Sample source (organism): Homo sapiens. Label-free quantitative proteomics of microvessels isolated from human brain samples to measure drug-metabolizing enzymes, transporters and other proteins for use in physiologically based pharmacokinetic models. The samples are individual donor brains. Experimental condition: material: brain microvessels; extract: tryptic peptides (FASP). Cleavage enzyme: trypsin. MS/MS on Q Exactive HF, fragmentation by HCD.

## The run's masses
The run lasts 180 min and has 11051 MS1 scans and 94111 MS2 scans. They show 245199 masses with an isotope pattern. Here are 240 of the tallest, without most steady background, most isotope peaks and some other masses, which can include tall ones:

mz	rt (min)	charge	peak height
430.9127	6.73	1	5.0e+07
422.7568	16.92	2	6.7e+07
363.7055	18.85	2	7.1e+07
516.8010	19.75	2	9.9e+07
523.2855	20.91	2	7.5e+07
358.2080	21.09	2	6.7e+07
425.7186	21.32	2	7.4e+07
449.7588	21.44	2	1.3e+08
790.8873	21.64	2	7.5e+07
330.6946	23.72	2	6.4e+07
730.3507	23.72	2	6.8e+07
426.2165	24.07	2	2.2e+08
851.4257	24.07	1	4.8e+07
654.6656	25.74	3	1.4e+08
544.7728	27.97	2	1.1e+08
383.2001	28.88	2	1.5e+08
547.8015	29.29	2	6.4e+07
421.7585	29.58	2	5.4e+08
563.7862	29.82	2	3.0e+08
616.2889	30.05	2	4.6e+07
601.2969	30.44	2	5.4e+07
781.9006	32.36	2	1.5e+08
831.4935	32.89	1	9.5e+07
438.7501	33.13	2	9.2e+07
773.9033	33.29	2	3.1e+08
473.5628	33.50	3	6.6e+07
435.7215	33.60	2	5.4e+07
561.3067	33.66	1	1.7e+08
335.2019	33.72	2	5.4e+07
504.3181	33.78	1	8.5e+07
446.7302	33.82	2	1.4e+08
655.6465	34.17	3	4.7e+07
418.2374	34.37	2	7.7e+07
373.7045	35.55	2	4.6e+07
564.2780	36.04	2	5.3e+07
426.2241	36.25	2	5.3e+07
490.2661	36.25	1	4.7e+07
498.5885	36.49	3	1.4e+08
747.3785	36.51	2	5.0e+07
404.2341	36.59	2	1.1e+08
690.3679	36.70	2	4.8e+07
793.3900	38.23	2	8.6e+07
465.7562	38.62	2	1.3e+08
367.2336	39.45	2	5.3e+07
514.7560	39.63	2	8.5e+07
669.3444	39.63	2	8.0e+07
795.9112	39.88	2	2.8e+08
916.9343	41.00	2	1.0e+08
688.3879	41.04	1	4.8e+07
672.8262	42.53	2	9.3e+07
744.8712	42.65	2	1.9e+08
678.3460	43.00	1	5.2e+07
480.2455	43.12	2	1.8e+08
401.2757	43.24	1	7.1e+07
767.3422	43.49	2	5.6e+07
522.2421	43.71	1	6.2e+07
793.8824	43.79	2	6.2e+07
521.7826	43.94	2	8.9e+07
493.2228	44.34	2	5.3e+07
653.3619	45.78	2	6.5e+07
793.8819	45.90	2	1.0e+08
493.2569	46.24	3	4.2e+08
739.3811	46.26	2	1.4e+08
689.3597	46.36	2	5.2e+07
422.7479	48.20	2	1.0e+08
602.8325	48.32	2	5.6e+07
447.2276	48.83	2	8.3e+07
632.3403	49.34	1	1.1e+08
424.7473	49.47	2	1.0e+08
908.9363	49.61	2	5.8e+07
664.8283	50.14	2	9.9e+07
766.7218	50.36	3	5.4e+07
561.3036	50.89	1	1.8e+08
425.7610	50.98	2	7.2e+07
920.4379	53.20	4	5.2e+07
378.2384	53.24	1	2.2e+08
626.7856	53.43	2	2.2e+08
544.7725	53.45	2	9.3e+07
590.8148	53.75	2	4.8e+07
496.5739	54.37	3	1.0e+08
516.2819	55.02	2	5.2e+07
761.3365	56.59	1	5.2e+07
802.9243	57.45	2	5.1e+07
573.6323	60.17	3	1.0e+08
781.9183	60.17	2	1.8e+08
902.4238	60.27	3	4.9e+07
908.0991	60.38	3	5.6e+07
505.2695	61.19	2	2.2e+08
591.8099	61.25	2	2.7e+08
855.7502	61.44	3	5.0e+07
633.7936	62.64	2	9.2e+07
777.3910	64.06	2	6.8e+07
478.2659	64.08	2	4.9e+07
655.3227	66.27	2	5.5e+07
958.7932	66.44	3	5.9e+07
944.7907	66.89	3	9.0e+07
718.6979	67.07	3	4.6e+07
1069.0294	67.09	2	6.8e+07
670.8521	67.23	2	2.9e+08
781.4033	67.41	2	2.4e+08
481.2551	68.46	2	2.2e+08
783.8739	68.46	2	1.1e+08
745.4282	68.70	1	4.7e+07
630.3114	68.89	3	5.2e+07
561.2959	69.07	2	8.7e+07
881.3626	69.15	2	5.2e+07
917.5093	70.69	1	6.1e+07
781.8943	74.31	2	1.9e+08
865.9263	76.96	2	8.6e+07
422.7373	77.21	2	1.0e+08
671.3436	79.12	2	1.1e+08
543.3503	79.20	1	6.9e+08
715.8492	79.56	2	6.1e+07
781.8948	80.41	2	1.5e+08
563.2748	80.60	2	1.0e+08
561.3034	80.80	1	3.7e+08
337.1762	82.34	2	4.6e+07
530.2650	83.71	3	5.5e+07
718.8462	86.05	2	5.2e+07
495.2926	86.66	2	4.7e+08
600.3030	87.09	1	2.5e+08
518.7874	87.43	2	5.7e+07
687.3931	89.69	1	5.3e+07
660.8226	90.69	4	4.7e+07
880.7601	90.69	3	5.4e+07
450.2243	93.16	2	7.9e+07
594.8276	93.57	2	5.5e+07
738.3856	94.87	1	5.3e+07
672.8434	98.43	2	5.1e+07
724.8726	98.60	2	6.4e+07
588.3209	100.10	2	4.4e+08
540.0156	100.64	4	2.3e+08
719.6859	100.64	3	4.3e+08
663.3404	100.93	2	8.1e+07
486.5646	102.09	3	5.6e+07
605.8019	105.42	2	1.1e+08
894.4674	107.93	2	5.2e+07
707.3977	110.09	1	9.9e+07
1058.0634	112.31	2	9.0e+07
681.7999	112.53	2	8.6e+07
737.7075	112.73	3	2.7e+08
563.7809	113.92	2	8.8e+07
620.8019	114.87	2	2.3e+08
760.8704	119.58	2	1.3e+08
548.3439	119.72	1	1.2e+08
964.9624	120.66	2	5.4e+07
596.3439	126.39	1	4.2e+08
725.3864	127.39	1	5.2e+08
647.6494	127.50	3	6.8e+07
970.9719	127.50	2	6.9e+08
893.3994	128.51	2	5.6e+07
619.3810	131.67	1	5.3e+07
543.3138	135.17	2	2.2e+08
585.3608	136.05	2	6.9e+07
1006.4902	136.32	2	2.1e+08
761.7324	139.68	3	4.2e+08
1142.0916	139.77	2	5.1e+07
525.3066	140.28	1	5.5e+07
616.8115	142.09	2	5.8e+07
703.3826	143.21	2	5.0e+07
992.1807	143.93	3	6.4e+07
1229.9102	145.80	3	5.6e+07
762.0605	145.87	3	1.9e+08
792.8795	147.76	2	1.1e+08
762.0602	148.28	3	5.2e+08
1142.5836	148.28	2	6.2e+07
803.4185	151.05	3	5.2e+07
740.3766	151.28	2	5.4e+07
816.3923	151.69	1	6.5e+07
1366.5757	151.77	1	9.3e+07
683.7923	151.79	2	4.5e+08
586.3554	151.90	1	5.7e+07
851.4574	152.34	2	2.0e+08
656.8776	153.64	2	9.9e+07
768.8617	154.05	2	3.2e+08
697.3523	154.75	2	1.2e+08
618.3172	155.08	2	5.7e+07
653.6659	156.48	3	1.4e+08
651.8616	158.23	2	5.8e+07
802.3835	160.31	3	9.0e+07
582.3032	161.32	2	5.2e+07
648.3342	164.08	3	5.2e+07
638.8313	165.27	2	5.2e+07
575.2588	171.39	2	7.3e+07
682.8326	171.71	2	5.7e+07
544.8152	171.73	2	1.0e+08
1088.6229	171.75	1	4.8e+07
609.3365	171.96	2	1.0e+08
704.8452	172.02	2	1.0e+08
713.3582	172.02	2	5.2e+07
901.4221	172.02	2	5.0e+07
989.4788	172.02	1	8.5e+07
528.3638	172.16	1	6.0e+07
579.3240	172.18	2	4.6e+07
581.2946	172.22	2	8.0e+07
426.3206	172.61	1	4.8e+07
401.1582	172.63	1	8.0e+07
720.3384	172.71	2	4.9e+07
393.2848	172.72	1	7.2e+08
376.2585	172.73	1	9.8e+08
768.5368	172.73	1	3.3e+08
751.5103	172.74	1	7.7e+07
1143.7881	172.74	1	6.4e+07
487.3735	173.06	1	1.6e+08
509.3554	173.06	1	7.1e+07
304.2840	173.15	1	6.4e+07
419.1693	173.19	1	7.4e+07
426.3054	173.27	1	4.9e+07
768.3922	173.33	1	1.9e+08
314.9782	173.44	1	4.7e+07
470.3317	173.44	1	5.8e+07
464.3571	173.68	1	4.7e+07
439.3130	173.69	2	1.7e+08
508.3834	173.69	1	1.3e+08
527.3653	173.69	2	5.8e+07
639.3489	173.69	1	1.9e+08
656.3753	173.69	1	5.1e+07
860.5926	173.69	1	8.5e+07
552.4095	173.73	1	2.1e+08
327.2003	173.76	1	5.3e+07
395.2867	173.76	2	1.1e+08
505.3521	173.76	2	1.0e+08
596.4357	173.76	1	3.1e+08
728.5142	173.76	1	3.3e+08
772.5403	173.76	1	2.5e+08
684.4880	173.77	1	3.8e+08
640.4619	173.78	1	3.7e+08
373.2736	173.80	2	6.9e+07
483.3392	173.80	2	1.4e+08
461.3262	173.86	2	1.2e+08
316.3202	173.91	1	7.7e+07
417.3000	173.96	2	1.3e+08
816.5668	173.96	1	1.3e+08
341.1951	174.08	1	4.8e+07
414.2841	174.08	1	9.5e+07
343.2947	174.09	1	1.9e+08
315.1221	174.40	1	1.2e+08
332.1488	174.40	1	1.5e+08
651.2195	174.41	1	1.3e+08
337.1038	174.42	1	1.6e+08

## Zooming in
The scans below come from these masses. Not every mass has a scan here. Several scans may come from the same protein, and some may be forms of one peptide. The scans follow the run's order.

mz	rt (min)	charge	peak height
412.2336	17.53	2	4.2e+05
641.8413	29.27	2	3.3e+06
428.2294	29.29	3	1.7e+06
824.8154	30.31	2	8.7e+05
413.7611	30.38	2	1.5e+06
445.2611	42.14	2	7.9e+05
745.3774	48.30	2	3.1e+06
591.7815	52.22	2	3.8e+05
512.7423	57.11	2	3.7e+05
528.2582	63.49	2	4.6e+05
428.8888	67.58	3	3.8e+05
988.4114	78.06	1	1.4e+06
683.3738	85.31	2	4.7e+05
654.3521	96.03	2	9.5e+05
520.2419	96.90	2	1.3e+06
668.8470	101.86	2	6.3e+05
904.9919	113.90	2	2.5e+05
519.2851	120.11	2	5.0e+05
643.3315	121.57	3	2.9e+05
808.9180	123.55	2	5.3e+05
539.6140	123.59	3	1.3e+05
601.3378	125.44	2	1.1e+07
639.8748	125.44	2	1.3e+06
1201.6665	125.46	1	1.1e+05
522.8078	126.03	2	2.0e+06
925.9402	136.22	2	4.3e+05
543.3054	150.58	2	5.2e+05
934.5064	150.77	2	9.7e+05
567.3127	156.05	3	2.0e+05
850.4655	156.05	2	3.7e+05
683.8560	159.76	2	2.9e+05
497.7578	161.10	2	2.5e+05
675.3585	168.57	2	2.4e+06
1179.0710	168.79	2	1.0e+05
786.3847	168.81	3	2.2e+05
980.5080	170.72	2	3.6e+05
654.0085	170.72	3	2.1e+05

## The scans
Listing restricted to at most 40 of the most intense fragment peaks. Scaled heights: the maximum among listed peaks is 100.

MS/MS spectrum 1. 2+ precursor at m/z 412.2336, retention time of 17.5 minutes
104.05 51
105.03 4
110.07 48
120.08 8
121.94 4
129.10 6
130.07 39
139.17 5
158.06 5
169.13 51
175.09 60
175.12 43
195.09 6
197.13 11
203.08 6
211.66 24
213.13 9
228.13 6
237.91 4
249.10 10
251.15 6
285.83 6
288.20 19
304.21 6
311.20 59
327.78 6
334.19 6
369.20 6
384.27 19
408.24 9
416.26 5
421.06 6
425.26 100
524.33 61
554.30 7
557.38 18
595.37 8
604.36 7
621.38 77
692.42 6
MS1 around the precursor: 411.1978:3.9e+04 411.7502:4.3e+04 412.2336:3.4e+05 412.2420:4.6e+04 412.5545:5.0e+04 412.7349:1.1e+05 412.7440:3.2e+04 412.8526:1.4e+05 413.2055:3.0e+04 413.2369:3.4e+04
Peptide matches:
* MAPVHLR [firm]
Source protein: Slit homolog 3 protein (SLIT3, O75094)
Peak labels: imm M (104.05); imm H (110.07); int PV-CO (169.13); a2 (175.09); y1 (175.12); int PV (197.13); b2 (203.08); int HL (251.15); y2 (288.20); y5++ (311.20); int PVH (334.19); y3-NH3 (408.24); y3 (425.26); y4 (524.33); y5-NH3 (604.36); y5 (621.38); y6 (692.42)

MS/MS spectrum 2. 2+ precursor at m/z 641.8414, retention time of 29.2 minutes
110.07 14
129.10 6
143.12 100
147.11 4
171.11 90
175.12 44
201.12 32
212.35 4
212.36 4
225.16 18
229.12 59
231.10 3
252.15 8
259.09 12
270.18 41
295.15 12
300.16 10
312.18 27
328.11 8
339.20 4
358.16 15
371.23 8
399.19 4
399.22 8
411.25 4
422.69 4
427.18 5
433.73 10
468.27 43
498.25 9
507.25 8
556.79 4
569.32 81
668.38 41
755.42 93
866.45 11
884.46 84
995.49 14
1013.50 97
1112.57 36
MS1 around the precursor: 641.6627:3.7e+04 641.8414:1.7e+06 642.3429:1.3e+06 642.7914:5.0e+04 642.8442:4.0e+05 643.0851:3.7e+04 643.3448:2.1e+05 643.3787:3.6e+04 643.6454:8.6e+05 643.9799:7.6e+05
Peptide matches:
* GIVEESVTGVHR [firm]
Source protein: S-adenosylhomocysteine hydrolase-like protein 1 (AHCYL1, O43865) (or a close relative)
Peak labels: imm H (110.07); a2 (143.12); b2 (171.11); y1 (175.12); int VT (201.12); int VE (229.12); int EE-CO (231.10); int EE (259.09); b3 (270.18); y2-NH3 (295.15); y2 (312.18); int VEE (358.16); a4 (371.23); b4 (399.22); y3 (411.25); y8-H2O++ (433.73); y4 (468.27); y9-H2O++ (498.25); y9++ (507.25); y10++ (556.79); y5 (569.32); y6 (668.38); y7 (755.42); y8-H2O (866.45); y8 (884.46); y9-H2O (995.49); y9 (1013.50); y10 (1112.57)

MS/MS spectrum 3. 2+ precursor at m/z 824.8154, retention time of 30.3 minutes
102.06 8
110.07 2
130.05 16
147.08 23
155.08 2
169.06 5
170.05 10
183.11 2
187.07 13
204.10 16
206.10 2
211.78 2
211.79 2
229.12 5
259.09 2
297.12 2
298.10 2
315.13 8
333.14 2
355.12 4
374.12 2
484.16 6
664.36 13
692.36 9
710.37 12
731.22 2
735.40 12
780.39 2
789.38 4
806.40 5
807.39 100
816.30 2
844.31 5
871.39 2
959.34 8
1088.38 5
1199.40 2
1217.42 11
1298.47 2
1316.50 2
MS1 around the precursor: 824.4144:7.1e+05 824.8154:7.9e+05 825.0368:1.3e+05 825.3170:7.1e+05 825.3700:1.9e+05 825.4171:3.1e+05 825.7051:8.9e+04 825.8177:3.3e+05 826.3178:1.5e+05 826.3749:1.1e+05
Peptide matches:
* GC[+57.0215]HESC[+57.0215]LDEEVEGQ [firm]
Source protein: Tripeptidyl-peptidase 1 (TPP1, O14773)
Peak labels: imm E (102.06); imm H (110.07); y1-NH3 (130.05); y1 (147.08); y2-NH3 (187.07); y2 (204.10); y3-H2O (315.13); y3 (333.14); b3 (355.12); int DEE (374.12); b4 (484.16); b6 (731.22); prec-NH3++ (816.30); b7 (844.31); b8 (959.34); b9 (1088.38); b10 (1217.42); b11-H2O (1298.47); b11 (1316.50)

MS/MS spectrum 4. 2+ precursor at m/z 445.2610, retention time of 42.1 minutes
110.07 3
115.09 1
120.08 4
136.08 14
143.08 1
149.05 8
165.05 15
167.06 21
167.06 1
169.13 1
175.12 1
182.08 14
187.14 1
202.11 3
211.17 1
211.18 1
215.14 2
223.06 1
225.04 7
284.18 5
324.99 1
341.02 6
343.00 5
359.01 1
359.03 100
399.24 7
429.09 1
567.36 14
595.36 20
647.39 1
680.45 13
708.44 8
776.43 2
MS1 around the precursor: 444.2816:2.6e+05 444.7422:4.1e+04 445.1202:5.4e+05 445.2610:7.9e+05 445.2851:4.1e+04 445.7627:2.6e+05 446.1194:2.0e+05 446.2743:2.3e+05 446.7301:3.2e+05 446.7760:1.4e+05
Peptide matches:
* LERPVIY [firm]
Source protein: Amine oxidase [flavin-containing] B (MAOB, P27338)
Peak labels: imm Y (136.08); y1 (182.08); a2 (215.14); b3 (399.24); a5 (567.36); b5 (595.36); y5 (647.39); a6 (680.45); b6 (708.44); y6 (776.43)

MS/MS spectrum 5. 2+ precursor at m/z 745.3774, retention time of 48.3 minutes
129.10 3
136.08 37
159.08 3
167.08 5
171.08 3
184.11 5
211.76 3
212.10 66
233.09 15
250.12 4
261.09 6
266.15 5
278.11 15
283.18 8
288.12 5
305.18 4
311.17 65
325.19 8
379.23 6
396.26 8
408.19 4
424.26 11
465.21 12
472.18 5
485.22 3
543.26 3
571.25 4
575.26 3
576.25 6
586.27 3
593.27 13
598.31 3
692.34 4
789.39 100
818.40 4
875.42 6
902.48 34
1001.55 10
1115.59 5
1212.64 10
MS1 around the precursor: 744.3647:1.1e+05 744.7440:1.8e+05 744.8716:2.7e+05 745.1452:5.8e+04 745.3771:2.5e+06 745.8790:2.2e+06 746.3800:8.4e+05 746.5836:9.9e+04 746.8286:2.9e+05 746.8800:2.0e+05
Peptide matches:
* YNPNVLPVQC[+57.0215]TGK [firm]
Source protein: Sodium/potassium-transporting ATPase subunit beta-1 (ATP1B1, P05026)
Peak labels: y1-H2O (129.10); imm Y (136.08); int TG (159.08); int NP-CO (184.11); int NP (212.10); a2 (250.12); b2-NH3 (261.09); b2 (278.11); y3 (305.18); int PNV (311.17); int PVQ (325.19); int PNVL (424.26); y4 (465.21); b4-NH3 (472.18); int PVQC[+57.0215] (485.22); b5-NH3 (571.25); y5-H2O (575.26); y5-NH3 (576.25); int PVQC[+57.0215]T (586.27); y5 (593.27); y11-NH3++ (598.31); y6 (692.34); y7 (789.39); y8 (902.48); y9 (1001.55); y10 (1115.59); y11 (1212.64)

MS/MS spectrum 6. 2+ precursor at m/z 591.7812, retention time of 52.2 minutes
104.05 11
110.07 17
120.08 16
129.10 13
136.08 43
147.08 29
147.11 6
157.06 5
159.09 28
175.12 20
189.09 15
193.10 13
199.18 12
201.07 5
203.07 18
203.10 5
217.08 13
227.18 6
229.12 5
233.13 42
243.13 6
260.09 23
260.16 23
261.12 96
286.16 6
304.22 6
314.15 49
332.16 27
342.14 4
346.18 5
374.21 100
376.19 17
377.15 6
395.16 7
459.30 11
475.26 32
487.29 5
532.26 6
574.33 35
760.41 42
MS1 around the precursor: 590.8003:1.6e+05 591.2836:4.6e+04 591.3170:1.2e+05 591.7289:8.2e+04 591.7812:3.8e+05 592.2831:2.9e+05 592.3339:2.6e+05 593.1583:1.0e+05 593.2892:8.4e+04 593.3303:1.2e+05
Peptide matches:
* SDGYWVVSNR [firm]
Source protein: Tripeptidyl-peptidase 1 (TPP1, O14773)
Peak labels: imm Y (136.08); imm W (159.09); y1 (175.12); b2 (203.07); b3 (260.09); y3 (376.19); y4 (475.26); y5 (574.33); y6 (760.41)

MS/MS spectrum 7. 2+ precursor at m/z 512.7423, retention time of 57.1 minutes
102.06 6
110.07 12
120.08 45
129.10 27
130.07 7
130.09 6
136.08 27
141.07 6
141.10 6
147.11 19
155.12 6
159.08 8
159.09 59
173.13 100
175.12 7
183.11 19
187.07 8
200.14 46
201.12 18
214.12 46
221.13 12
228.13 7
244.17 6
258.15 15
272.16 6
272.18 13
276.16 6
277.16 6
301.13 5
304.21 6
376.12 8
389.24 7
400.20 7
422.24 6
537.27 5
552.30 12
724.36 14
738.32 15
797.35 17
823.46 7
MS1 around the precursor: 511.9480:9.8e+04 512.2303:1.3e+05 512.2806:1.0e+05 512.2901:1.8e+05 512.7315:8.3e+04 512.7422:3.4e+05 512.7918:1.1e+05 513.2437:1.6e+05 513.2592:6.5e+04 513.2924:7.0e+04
Peptide matches:
* NLMEDFQK [good]
Source protein: Vacuolar protein sorting-associated protein 45 (VPS45, Q9NRW7)
Peak labels: imm E (102.06); imm F (120.08); y1-H2O (129.10); y1-NH3 (130.09); y1 (147.11); a2 (200.14); b2 (228.13); y2-NH3 (258.15); int MED (376.12); y3 (422.24); y4 (537.27); y6 (797.35)

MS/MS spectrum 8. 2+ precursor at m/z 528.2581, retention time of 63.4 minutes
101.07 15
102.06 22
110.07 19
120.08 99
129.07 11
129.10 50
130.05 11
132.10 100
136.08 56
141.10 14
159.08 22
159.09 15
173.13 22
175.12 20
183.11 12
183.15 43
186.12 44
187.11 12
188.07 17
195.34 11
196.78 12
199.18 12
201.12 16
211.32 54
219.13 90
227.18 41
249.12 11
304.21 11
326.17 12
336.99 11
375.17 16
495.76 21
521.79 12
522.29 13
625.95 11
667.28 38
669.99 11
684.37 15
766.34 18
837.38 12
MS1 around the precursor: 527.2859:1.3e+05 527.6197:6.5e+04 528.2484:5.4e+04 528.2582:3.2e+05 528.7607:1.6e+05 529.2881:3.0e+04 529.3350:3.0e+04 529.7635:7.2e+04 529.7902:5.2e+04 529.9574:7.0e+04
Peptide matches:
* KMDEYVASL [firm]
Source protein: S-adenosylhomocysteine hydrolase-like protein 1 (AHCYL1, O43865) (or a close relative)
Peak labels: imm E (102.06); y1 (132.10); imm Y (136.08); y2-H2O (201.12); y2 (219.13); b3 (375.17); b5 (667.28); b6 (766.34); b7 (837.38)

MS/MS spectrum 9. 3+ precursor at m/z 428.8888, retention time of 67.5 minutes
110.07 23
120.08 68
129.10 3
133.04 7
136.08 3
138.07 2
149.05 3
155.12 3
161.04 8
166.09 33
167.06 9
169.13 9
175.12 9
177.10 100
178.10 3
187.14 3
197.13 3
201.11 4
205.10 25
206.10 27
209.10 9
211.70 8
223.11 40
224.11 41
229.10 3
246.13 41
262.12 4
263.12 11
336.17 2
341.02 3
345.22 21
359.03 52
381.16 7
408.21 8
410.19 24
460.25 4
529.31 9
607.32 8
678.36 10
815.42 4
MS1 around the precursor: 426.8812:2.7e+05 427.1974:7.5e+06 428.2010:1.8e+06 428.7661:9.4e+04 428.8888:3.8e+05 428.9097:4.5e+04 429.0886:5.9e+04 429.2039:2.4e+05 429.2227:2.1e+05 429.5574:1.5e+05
Peptide matches:
* C[+57.0215]IPVHAFN[+0.9840]GLR [good]
Source protein: Slit homolog 3 protein (SLIT3, O75094)
Peak labels: imm H (110.07); imm F (120.08); a1 (133.04); y1 (175.12); a2 (246.13); y3 (345.22); y7++ (408.21); y4 (460.25); y5 (607.32); y6 (678.36); y7 (815.42)

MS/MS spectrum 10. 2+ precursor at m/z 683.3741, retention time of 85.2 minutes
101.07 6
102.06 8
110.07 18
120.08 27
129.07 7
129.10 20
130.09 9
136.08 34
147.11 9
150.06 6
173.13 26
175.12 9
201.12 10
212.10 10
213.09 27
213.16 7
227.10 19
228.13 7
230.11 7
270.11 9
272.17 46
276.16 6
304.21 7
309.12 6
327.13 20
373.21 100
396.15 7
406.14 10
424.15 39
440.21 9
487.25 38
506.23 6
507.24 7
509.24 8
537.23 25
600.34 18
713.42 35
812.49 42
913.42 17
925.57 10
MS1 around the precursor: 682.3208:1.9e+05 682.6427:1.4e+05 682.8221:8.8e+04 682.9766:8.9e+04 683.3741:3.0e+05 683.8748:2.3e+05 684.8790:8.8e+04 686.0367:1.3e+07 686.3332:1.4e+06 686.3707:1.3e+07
Peptide matches:
* GGPDNLVLLNPEK [firm]
Source protein: Alpha-adducin (ADD1, P35611)
Peak labels: imm E (102.06); y1-H2O (129.10); y1-NH3 (130.09); y1 (147.11); b3 (212.10); int PD (213.09); int LV (213.16); int PE (227.10); int NL (228.13); int GPD (270.11); y2 (276.16); b4-H2O (309.12); b4 (327.13); y3 (373.21); b5-NH3 (424.15); int PDNL (440.21); y4 (487.25); b6-NH3 (537.23); y5 (600.34); y6 (713.42); y7 (812.49); y8 (925.57)

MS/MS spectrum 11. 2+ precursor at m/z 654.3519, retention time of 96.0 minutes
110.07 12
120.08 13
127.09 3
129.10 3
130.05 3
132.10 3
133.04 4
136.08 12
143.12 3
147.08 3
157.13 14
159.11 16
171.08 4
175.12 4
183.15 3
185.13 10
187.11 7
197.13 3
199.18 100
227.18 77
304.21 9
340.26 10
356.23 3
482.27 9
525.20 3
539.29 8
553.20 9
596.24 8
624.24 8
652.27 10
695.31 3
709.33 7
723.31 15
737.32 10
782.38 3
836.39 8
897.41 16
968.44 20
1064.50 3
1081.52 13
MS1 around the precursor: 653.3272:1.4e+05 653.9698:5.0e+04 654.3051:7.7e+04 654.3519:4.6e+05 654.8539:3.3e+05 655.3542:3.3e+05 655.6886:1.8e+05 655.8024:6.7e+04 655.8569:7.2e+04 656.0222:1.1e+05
Peptide matches:
* LLLADENGHVGGL [firm]
Source protein: Electrogenic aspartate/glutamate antiporter SLC25A12, mitochondrial (SLC25A12, O75746)
Peak labels: imm H (110.07); y1 (132.10); int LA-CO (157.13); int LA (185.13); a2 (199.18); b2 (227.18); b3 (340.26); y5 (482.27); y6 (539.29); y8 (782.38); y9 (897.41); y10 (968.44); y11-NH3 (1064.50); y11 (1081.52)

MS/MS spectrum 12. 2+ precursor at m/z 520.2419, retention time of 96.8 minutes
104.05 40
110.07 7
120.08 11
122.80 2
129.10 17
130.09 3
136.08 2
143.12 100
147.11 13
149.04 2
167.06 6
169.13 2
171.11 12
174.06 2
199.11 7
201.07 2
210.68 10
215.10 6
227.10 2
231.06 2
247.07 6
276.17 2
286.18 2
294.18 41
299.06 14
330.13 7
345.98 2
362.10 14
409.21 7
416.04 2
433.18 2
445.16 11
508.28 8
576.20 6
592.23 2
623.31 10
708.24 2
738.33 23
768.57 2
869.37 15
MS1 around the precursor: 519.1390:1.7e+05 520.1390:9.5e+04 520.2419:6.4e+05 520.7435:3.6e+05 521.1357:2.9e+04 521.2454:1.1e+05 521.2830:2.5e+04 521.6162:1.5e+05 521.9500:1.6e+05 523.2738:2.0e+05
Peptide matches:
* GLMDDVDFK [firm]
Source protein: Hypoxia up-regulated protein 1 (HYOU1, Q9Y4L1)
Peak labels: imm M (104.05); imm F (120.08); y1-H2O (129.10); y1-NH3 (130.09); a2 (143.12); y1 (147.11); b2 (171.11); int DV (215.10); int DD (231.06); int MD (247.07); y2-H2O (276.17); y2 (294.18); int DDV (330.13); int MDD (362.10); y3 (409.21); int DDVD (445.16); y4 (508.28); y5 (623.31); y6 (738.33); y7 (869.37)

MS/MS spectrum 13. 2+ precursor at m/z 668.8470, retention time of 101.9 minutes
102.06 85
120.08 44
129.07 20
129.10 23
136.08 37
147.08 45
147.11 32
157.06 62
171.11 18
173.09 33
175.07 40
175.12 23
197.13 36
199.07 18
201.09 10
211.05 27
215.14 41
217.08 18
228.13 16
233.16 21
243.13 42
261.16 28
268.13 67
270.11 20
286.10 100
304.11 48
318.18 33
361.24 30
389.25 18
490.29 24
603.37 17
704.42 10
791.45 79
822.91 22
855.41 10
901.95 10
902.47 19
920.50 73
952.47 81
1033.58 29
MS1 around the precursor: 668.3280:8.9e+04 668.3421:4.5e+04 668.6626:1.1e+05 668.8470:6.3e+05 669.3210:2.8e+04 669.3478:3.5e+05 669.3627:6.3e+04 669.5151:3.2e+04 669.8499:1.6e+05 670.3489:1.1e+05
Peptide matches:
* SSELESTLETLK [firm]
Source protein: Leucine-rich PPR motif-containing protein, mitochondrial (LRPPRC, P42704)
Peak labels: imm E (102.06); y1-H2O (129.10); a2 (147.08); y1 (147.11); b2-H2O (157.06); b2 (175.07); int TL-H2O (197.13); int SE-H2O (199.07); int TL (215.14); int SE (217.08); int EL (243.13); b3-H2O (286.10); b3 (304.11); y3 (361.24); y4 (490.29); y5 (603.37); y6 (704.42); y7 (791.45); y8 (920.50); y9 (1033.58)

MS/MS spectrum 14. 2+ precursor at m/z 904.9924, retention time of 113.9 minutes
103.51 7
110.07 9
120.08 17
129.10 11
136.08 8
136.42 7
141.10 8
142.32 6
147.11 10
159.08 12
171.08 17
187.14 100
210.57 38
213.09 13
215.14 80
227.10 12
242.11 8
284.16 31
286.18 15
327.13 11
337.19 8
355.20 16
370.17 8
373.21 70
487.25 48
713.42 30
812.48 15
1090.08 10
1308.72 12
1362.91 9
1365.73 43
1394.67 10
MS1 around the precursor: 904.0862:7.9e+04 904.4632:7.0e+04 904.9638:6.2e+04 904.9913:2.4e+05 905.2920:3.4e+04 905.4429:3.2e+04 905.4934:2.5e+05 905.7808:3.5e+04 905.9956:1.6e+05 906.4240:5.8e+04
Compared with scan 10, the neutral mass is about 443.24 Da heavier. Shared peaks include that scan's y1, y4, y6 and y7.
Peptide matches:
* TLASAGGPDNLVLLNPEK [firm]
Source protein: Alpha-adducin (ADD1, P35611)
Peak labels: y1-H2O (129.10); y1 (147.11); int AS (159.08); a2 (187.14); int PD (213.09); b2 (215.14); int PE (227.10); b3 (286.18); int PDN (327.13); b4-H2O (355.20); b4 (373.21); y4 (487.25); y6 (713.42); y7 (812.48); y12 (1308.72); y13 (1365.73)

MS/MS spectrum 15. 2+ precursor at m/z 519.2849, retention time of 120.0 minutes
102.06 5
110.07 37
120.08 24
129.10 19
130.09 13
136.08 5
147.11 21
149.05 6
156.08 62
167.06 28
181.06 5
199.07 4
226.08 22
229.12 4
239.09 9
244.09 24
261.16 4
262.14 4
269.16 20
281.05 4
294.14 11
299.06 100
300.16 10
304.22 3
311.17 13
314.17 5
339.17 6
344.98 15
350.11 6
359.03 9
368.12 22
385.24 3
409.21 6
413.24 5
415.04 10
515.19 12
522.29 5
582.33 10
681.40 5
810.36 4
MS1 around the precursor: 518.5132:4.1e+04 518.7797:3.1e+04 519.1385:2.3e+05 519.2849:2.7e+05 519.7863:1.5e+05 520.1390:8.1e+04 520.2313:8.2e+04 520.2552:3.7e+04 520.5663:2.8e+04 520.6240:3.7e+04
Peptide matches:
* ENIVEAIIH [firm]
Source protein: Importin-7 (IPO7, O95373)
Peak labels: a1 (102.06); imm H (110.07); y1 (156.08); b2-H2O (226.08); b2 (244.09); y2 (269.16); int VEA (300.16); int EAI (314.17); b3-H2O (339.17); int IVEA (413.24); y5 (582.33); y6 (681.40)

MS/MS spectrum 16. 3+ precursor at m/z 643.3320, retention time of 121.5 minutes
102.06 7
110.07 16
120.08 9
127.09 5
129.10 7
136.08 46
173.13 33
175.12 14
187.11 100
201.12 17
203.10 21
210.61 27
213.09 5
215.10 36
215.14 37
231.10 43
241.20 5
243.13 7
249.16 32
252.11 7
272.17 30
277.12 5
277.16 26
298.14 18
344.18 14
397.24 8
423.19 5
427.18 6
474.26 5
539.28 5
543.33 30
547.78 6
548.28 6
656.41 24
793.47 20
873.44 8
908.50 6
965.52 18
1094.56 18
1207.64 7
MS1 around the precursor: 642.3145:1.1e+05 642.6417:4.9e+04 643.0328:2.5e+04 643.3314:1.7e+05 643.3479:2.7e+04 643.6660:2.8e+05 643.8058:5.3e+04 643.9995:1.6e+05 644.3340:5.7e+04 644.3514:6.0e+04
Peptide matches:
* DVTELYLEGN[+0.9840]HLTAVPR [firm]
Source protein: Slit homolog 3 protein (SLIT3, O75094)
Peak labels: imm E (102.06); imm H (110.07); imm Y (136.08); int VT-CO (173.13); y1 (175.12); a2 (187.11); int VT (201.12); int TE-CO (203.10); int TE-H2O (213.09); b2 (215.10); int LT (215.14); int TE (231.10); int EL (243.13); int LY-CO (249.16); y2 (272.17); int LY (277.16); b3-H2O (298.14); int TEL (344.18); y7++ (397.24); b4-H2O (427.18); y9-H2O++ (474.26); y5 (543.33); y10++ (547.78); y10++ M+1 (548.28); y6 (656.41); y7 (793.47); y8 (908.50); y9 (965.52); y10 (1094.56); y11 (1207.64)

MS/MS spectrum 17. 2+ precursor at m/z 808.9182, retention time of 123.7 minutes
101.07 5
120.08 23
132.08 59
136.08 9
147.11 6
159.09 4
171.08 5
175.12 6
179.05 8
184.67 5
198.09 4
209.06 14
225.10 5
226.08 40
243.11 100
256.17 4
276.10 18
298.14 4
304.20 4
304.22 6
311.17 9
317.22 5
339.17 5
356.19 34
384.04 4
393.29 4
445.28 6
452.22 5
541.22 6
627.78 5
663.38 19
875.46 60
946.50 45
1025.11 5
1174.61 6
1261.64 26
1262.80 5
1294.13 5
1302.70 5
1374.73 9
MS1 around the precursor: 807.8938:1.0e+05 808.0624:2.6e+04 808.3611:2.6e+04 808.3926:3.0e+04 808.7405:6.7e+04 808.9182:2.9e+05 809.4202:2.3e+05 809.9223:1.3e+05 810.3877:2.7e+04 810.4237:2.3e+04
Peptide matches:
* NQISDIAPDAFQGLK [firm]
Source protein: Slit homolog 3 protein (SLIT3, O75094)
Peak labels: imm Q (101.07); imm F (120.08); y1 (147.11); b2-H2O (225.10); b2-NH3 (226.08); b2 (243.11); y3 (317.22); b3-NH3 (339.17); b3 (356.19); y4 (445.28); b5-NH3 (541.22); y6 (663.38); y8 (875.46); y9 (946.50); y11 (1174.61); y12 (1261.64); y13 (1374.73)

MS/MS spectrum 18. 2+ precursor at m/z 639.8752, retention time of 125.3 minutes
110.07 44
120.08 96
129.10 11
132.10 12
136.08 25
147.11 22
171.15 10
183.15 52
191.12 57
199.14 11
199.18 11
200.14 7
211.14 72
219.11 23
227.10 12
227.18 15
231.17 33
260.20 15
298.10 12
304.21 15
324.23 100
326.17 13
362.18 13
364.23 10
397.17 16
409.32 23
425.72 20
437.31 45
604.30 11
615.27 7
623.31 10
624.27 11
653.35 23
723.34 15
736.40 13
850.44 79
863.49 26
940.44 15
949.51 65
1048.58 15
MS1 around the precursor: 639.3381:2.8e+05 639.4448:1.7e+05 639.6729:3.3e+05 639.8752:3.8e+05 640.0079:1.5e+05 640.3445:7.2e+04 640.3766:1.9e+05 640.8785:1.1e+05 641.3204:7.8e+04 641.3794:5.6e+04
Peptide matches:
* LLHDSGLNVVVL [firm]
Source protein: Amine oxidase [flavin-containing] B (MAOB, P27338)
Peak labels: imm H (110.07); y1 (132.10); a2 (199.18); b2 (227.18); y2 (231.17); b3 (364.23); b8++ (425.72); b6 (623.31); b7 (736.40); b8 (850.44); b9 (949.51); b10 (1048.58)

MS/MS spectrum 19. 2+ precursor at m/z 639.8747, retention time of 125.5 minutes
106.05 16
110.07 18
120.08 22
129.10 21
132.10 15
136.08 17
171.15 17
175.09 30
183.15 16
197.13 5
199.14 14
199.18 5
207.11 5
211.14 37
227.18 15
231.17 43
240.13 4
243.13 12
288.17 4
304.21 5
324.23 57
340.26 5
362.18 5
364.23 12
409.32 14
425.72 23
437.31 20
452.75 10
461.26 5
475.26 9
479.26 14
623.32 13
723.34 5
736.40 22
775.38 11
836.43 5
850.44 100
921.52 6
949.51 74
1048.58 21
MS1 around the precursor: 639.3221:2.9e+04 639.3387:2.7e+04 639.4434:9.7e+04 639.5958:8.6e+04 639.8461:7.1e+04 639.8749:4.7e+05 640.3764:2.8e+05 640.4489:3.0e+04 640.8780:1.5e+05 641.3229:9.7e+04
The same precursor as scan 18 and at about the same time. Shared peaks include scan 18's b6, b7, b8, b8++, b9, b10, y1 and y2.
Peptide matches:
* LLHDSGLNVVVL [firm]
Source protein: Amine oxidase [flavin-containing] B (MAOB, P27338)
Peak labels: imm H (110.07); y1 (132.10); int VV-CO (171.15); int VV (199.14); a2 (199.18); b2 (227.18); y2 (231.17); b3 (364.23); b8++ (425.72); b9++ (475.26); b4 (479.26); b6 (623.32); b7 (736.40); b8 (850.44); a9 (921.52); b9 (949.51); b10 (1048.58)

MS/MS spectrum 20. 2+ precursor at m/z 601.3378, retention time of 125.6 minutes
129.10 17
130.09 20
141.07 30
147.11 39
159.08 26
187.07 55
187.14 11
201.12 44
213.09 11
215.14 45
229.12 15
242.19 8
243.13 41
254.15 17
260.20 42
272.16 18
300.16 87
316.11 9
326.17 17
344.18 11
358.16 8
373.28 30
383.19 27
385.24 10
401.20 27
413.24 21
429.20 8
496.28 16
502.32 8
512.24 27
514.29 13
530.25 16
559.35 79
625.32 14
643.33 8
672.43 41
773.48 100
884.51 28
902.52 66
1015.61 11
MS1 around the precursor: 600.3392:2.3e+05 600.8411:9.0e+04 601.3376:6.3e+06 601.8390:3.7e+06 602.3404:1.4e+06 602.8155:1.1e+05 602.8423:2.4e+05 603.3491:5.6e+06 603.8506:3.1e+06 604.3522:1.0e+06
Peptide matches:
* ADIETIGEILK [firm]
Source protein: Heterogeneous nuclear ribonucleoprotein K (HNRNPK, P61978)
Peak labels: y1-H2O (129.10); y1-NH3 (130.09); y1 (147.11); a2 (159.08); b2 (187.07); int TI-CO (187.14); int DI-CO (201.12); int TI (215.14); int DI (229.12); y2-H2O (242.19); int IE (243.13); y2 (260.20); a3 (272.16); b3 (300.16); int IET-H2O (326.17); int IET (344.18); int DIE (358.16); y3 (373.28); a4 (401.20); int IGEI (413.24); b4 (429.20); y4 (502.32); b5-H2O (512.24); b5 (530.25); y5 (559.35); b6-H2O (625.32); b6 (643.33); y6 (672.43); y7 (773.48); y8-H2O (884.51); y8 (902.52); y9 (1015.61)

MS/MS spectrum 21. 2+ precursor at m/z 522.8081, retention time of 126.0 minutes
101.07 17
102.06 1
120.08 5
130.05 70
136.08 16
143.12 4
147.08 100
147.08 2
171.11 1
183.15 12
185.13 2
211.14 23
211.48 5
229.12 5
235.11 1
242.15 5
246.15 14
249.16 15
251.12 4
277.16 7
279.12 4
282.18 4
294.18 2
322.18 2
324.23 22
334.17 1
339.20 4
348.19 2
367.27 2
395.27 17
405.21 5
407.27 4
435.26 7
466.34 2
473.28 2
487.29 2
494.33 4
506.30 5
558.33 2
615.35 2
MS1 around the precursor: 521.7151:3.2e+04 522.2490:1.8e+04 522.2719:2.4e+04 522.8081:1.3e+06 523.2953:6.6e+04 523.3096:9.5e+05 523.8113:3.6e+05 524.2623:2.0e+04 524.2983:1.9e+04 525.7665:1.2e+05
Peptide matches:
* YLQPLLAVQ [firm]
Source protein: Sodium/potassium-transporting ATPase subunit beta-1 (ATP1B1, P05026)
Peak labels: imm Q (101.07); y1-NH3 (130.05); imm Y (136.08); int AV-CO (143.12); y1 (147.08); int AV (171.11); int PL-CO (183.15); int LA (185.13); int PL (211.14); y2-NH3 (229.12); int LQ (242.15); y2 (246.15); a2 (249.16); b2 (277.16); int PLL (324.23); int LQP (339.20); int PLLA (395.27); b3 (405.21); int PLLAV (494.33); b5 (615.35)

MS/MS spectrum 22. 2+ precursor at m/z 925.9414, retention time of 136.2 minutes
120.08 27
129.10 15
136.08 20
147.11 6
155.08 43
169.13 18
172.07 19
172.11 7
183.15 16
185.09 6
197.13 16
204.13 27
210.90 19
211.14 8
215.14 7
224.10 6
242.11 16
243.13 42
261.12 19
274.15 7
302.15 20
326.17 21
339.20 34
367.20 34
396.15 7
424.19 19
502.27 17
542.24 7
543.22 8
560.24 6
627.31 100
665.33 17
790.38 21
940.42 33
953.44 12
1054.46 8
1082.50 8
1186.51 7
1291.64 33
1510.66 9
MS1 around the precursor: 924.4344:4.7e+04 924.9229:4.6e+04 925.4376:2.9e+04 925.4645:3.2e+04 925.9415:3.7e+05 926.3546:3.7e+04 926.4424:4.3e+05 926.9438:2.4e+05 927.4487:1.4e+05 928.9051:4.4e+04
Peptide matches:
* GNSPGFPLQYYPYYGK [firm]
Source protein: Sodium/potassium-transporting ATPase subunit beta-1 (ATP1B1, P05026)
Peak labels: imm F (120.08); y1-H2O (129.10); imm Y (136.08); y1 (147.11); int PG (155.08); b2 (172.07); int PL-CO (183.15); int SP (185.09); y2 (204.13); int PL (211.14); int SPG-H2O (224.10); int SPG (242.11); int YP (261.12); int PGF (302.15); int PLQ (339.20); y3 (367.20); b5-NH3 (396.15); int YYP (424.19); int PLQY (502.27); b6-H2O (542.24); b6-NH3 (543.22); b6 (560.24); y5 (627.31); int PLQYY (665.33); y6 (790.38); y7 (953.44); y10 (1291.64)

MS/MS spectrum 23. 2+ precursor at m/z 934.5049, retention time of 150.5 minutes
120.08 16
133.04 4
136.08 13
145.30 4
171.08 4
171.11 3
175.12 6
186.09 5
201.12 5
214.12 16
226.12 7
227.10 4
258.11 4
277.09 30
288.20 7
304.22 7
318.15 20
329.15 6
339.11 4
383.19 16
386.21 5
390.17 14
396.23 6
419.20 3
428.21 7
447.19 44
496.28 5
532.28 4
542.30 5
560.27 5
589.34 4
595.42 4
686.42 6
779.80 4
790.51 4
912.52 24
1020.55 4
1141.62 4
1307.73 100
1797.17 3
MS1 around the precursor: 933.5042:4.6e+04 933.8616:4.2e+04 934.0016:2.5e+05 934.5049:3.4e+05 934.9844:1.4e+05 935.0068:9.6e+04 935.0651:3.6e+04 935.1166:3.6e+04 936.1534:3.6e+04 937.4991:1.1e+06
Peptide matches:
* GLM[+15.9949]EIPANLPEGIVEIR picked at isotope +1 [firm]
Source protein: Slit homolog 3 protein (SLIT3, O75094)
Peak labels: b2 (171.11); y1 (175.12); int AN (186.09); int PE (227.10); int M[+15.9949]E (277.09); y2 (288.20); b3 (318.15); b4-CH4SO (383.19); int LM[+15.9949]E (390.17); int IPAN (396.23); a4 (419.20); b4 (447.19); b5-CH4SO (496.28); a5 (532.28); b5 (560.27); y6 (686.42); y8 (912.52); y12 (1307.73)

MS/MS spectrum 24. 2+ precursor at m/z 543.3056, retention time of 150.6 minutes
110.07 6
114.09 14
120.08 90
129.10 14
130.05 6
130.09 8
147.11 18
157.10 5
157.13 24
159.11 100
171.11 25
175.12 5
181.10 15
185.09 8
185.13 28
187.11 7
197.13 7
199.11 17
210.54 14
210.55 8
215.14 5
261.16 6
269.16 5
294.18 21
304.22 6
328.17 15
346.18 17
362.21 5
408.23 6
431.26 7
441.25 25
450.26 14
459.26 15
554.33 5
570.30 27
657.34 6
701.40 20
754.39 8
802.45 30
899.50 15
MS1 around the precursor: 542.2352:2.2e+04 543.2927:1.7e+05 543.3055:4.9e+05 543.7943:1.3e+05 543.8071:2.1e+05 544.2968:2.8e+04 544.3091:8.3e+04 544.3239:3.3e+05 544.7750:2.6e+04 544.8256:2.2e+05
Peptide matches:
* SVPTFLFFK [firm]
Source protein: Glutaredoxin-3 (GLRX3, O76003)
Peak labels: imm F (120.08); y1-H2O (129.10); y1-NH3 (130.09); y1 (147.11); a2 (159.11); int PT-CO (171.11); int PT-H2O (181.10); b2 (187.11); int VP (197.13); int PT (199.11); int FL (261.16); y2 (294.18); int PTF-H2O (328.17); int PTF (346.18); int TFL (362.21); int FLF (408.23); y3 (441.25); y7++ (450.26); int PTFL (459.26); y4 (554.33); y5 (701.40); y6 (802.45); y7 (899.50)

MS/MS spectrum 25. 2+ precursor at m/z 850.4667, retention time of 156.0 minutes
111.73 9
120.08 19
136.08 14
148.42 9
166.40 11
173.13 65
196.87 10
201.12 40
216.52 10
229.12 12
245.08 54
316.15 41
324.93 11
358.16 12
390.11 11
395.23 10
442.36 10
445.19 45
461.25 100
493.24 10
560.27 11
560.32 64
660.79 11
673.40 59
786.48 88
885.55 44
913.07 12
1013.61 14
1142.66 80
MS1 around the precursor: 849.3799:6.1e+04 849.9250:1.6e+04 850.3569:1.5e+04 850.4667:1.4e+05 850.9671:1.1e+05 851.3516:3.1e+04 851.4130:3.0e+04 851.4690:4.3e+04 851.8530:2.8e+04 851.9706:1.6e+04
Peptide matches:
* SLDEIEQVILVGGATR [firm]
Source protein: Hypoxia up-regulated protein 1 (HYOU1, Q9Y4L1)
Peak labels: a2 (173.13); b2 (201.12); int LD (229.12); int DE (245.08); b3 (316.15); int LDE (358.16); b4 (445.19); y5 (461.25); y6 (560.32); y7 (673.40); y8 (786.48); y9 (885.55); y10 (1013.61); y11 (1142.66)

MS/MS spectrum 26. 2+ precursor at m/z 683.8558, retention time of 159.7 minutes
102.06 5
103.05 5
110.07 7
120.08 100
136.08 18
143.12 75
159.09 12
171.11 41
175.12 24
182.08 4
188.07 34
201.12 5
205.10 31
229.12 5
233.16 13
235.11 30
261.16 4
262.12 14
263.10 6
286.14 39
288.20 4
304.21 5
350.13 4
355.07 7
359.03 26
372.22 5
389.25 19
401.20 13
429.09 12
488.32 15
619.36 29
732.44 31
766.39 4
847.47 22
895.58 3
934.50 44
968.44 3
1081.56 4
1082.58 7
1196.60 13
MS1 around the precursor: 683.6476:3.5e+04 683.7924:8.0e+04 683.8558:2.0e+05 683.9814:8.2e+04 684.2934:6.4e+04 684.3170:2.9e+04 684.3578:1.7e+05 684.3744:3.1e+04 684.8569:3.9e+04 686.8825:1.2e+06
Peptide matches:
* GLDFSDIMVTIR [firm]
Source protein: Electrogenic aspartate/glutamate antiporter SLC25A12, mitochondrial (SLC25A12, O75746)
Peak labels: imm F (120.08); a2 (143.12); b2 (171.11); y1 (175.12); int VT (201.12); int LD (229.12); int FS (235.11); int DF (263.10); b3 (286.14); y2 (288.20); int DFS (350.13); y3-NH3 (372.22); y3 (389.25); y4 (488.32); y5 (619.36); y6 (732.44); y7 (847.47); y8 (934.50); y9 (1081.56); y10 (1196.60)

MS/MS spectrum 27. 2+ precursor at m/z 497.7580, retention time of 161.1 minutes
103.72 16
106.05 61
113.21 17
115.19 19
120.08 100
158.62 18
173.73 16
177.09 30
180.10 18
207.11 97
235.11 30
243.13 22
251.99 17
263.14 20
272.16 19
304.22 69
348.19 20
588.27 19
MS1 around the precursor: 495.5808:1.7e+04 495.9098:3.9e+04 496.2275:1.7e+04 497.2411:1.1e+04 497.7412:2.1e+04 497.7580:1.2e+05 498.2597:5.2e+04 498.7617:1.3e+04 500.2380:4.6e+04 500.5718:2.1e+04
Peptide matches:
* SFLEEVLAS [firm]
Source protein: Vacuolar protein sorting-associated protein 45 (VPS45, Q9NRW7)
Peak labels: y1 (106.05); imm F (120.08); y2 (177.09); a2 (207.11); b2 (235.11); int LE (243.13); y3-H2O (272.16); b3 (348.19); b5-H2O (588.27)

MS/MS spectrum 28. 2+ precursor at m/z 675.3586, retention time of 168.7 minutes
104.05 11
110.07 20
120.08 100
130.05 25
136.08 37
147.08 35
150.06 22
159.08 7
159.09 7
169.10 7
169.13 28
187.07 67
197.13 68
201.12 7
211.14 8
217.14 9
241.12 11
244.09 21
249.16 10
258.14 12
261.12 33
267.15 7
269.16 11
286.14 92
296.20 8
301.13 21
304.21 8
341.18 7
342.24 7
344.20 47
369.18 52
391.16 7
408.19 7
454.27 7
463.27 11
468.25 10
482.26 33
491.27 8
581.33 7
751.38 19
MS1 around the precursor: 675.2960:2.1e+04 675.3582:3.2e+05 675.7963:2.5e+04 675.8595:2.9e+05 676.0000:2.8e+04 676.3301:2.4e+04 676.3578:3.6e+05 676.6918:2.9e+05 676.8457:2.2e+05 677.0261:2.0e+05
Peptide matches:
* DAVITVPVFFNQ [firm]
Source protein: Hypoxia up-regulated protein 1 (HYOU1, Q9Y4L1)
Peak labels: imm F (120.08); y1-NH3 (130.05); y1 (147.08); a2 (159.08); int VP-CO (169.13); b2 (187.07); int VP (197.13); int TV (201.12); y2-NH3 (244.09); a3 (258.14); y2 (261.12); b3 (286.14); int VPV (296.20); int PVF (344.20); y3-NH3 (391.16); y3 (408.19); b5-H2O (482.26); int PVFF (491.27); b6-H2O (581.33); y6 (751.38)

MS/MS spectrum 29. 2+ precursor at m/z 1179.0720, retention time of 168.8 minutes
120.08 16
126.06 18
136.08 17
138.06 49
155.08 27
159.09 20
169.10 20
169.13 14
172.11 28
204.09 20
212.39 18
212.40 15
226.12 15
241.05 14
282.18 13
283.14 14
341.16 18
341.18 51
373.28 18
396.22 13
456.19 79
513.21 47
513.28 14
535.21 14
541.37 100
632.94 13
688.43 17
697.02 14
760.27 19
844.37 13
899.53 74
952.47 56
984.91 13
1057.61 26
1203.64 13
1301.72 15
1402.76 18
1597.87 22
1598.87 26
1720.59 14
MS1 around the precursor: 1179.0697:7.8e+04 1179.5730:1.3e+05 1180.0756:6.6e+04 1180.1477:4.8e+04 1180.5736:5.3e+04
Peptide matches:
* C[+57.0215]SGPGWDPVTGWGTPNFPALLK [good]
Source protein: Tripeptidyl-peptidase 1 (TPP1, O14773)
Peak labels: imm F (120.08); imm W (159.09); int PAL (282.18); int PGW (341.16); y3 (373.28); int PGWD (456.19); y5 (541.37); y6 (688.43); b7 (760.27); y8 (899.53); y10 (1057.61); y15 (1597.87); y15 M+1 (1598.87)

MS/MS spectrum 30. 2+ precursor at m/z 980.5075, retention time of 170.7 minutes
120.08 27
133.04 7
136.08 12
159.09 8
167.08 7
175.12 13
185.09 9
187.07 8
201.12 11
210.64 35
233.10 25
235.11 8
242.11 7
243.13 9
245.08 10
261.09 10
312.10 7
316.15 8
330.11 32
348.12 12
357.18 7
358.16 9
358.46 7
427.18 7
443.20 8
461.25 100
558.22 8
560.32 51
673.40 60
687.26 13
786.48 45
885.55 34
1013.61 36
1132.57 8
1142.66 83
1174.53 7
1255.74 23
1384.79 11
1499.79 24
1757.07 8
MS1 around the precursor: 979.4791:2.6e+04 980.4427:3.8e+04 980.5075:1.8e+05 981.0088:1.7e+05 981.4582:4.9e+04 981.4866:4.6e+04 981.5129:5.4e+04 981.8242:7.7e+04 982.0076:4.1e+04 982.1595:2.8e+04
Relative to scan 25, this peptide measures about 260.08 Da heavier. Recurring here: that scan's y5, y6, y7, y8, y9, y10 and y11.
Peptide matches:
* EMSLDEIEQVILVGGATR [firm]
Source protein: Hypoxia up-regulated protein 1 (HYOU1, Q9Y4L1)
Peak labels: y1 (175.12); int SL (201.12); a2 (233.10); int EI (243.13); int DE (245.08); b2 (261.09); int SLD (316.15); b3-H2O (330.11); b3 (348.12); int EQV (357.18); int LDE (358.16); b4-H2O (443.20); y5 (461.25); b5-H2O (558.22); y6 (560.32); y7 (673.40); b6-H2O (687.26); y8 (786.48); y9 (885.55); y10 (1013.61); y11 (1142.66); b10 (1174.53); y12 (1255.74); y13 (1384.79)

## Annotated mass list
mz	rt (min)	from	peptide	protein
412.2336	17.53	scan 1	MAPVHLR	SLIT3
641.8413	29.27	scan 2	GIVEESVTGVHR	AHCYL1 (or a close relative)
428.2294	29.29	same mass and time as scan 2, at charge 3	GIVEESVTGVHR	AHCYL1 (or a close relative)
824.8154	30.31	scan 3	GC[+57.0215]HESC[+57.0215]LDEEVEGQ	TPP1
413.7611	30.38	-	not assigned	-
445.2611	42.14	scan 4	LERPVIY	MAOB
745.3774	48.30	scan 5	YNPNVLPVQC[+57.0215]TGK	ATP1B1
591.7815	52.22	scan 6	SDGYWVVSNR	TPP1
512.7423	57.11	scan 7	NLMEDFQK	VPS45
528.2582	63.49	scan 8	KMDEYVASL	AHCYL1 (or a close relative)
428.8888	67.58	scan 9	C[+57.0215]IPVHAFN[+0.9840]GLR	SLIT3
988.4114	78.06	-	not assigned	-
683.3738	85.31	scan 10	GGPDNLVLLNPEK	ADD1
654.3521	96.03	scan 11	LLLADENGHVGGL	SLC25A12
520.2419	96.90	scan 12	GLMDDVDFK	HYOU1
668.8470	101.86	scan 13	SSELESTLETLK	LRPPRC
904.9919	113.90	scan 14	TLASAGGPDNLVLLNPEK	ADD1
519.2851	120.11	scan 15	ENIVEAIIH	IPO7
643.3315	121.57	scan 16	DVTELYLEGN[+0.9840]HLTAVPR	SLIT3
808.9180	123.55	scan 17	NQISDIAPDAFQGLK	SLIT3
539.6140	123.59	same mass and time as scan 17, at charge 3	NQISDIAPDAFQGLK	SLIT3
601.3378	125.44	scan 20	ADIETIGEILK	HNRNPK
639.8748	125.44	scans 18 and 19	LLHDSGLNVVVL	MAOB
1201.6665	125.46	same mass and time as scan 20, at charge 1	ADIETIGEILK	HNRNPK
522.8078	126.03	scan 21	YLQPLLAVQ	ATP1B1
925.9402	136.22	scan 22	GNSPGFPLQYYPYYGK	ATP1B1
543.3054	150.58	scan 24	SVPTFLFFK	GLRX3
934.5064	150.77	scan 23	GLM[+15.9949]EIPANLPEGIVEIR picked at isotope +1	SLIT3
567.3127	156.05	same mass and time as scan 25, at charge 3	SLDEIEQVILVGGATR	HYOU1
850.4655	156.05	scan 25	SLDEIEQVILVGGATR	HYOU1
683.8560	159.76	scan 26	GLDFSDIMVTIR	SLC25A12
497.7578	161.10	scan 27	SFLEEVLAS	VPS45
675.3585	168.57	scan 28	DAVITVPVFFNQ	HYOU1
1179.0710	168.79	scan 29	C[+57.0215]SGPGWDPVTGWGTPNFPALLK	TPP1
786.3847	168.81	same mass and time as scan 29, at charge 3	C[+57.0215]SGPGWDPVTGWGTPNFPALLK	TPP1
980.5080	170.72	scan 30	EMSLDEIEQVILVGGATR	HYOU1
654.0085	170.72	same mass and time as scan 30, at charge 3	EMSLDEIEQVILVGGATR	HYOU1

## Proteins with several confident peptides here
- Scans 1, 9, 16, 17 and 23: 5 peptides of Slit homolog 3 protein (SLIT3, O75094). These scans cover residues 243-249, 297-313, 341-355, 753-769 and 813-823 of its 1523 residues.
- Scans 2 and 8: 2 peptides of S-adenosylhomocysteine hydrolase-like protein 1 (AHCYL1, O43865). These scans cover residues 250-261 and 487-495 of its 530 residues. Each could also come from a close relative.
- Scans 3, 6 and 29: 3 peptides of Tripeptidyl-peptidase 1 (TPP1, O14773). These scans cover residues 456-465, 521-534 and 537-558 of its 563 residues.
- Scans 4, 18 and 19: 2 peptides of Amine oxidase [flavin-containing] B (MAOB, P27338). These scans cover residues 22-33 and 231-237 of its 520 residues.
- Scans 5, 21 and 22: 3 peptides of Sodium/potassium-transporting ATPase subunit beta-1 (ATP1B1, P05026). These scans cover residues 204-216, 233-248 and 254-262 of its 303 residues.
- Scans 7 and 27: 2 peptides of Vacuolar protein sorting-associated protein 45 (VPS45, Q9NRW7). These scans cover residues 289-296 and 542-550 of its 570 residues.
- Scans 10 and 14: 2 peptides of Alpha-adducin (ADD1, P35611). These scans cover residues 331-348 of its 737 residues.
- Scans 11 and 26: 2 peptides of Electrogenic aspartate/glutamate antiporter SLC25A12, mitochondrial (SLC25A12, O75746). These scans cover residues 179-190 and 507-519 of its 678 residues.
- Scans 12, 25, 28 and 30: 4 peptides of Hypoxia up-regulated protein 1 (HYOU1, Q9Y4L1). These scans cover residues 171-182, 332-340 and 371-388 of its 999 residues.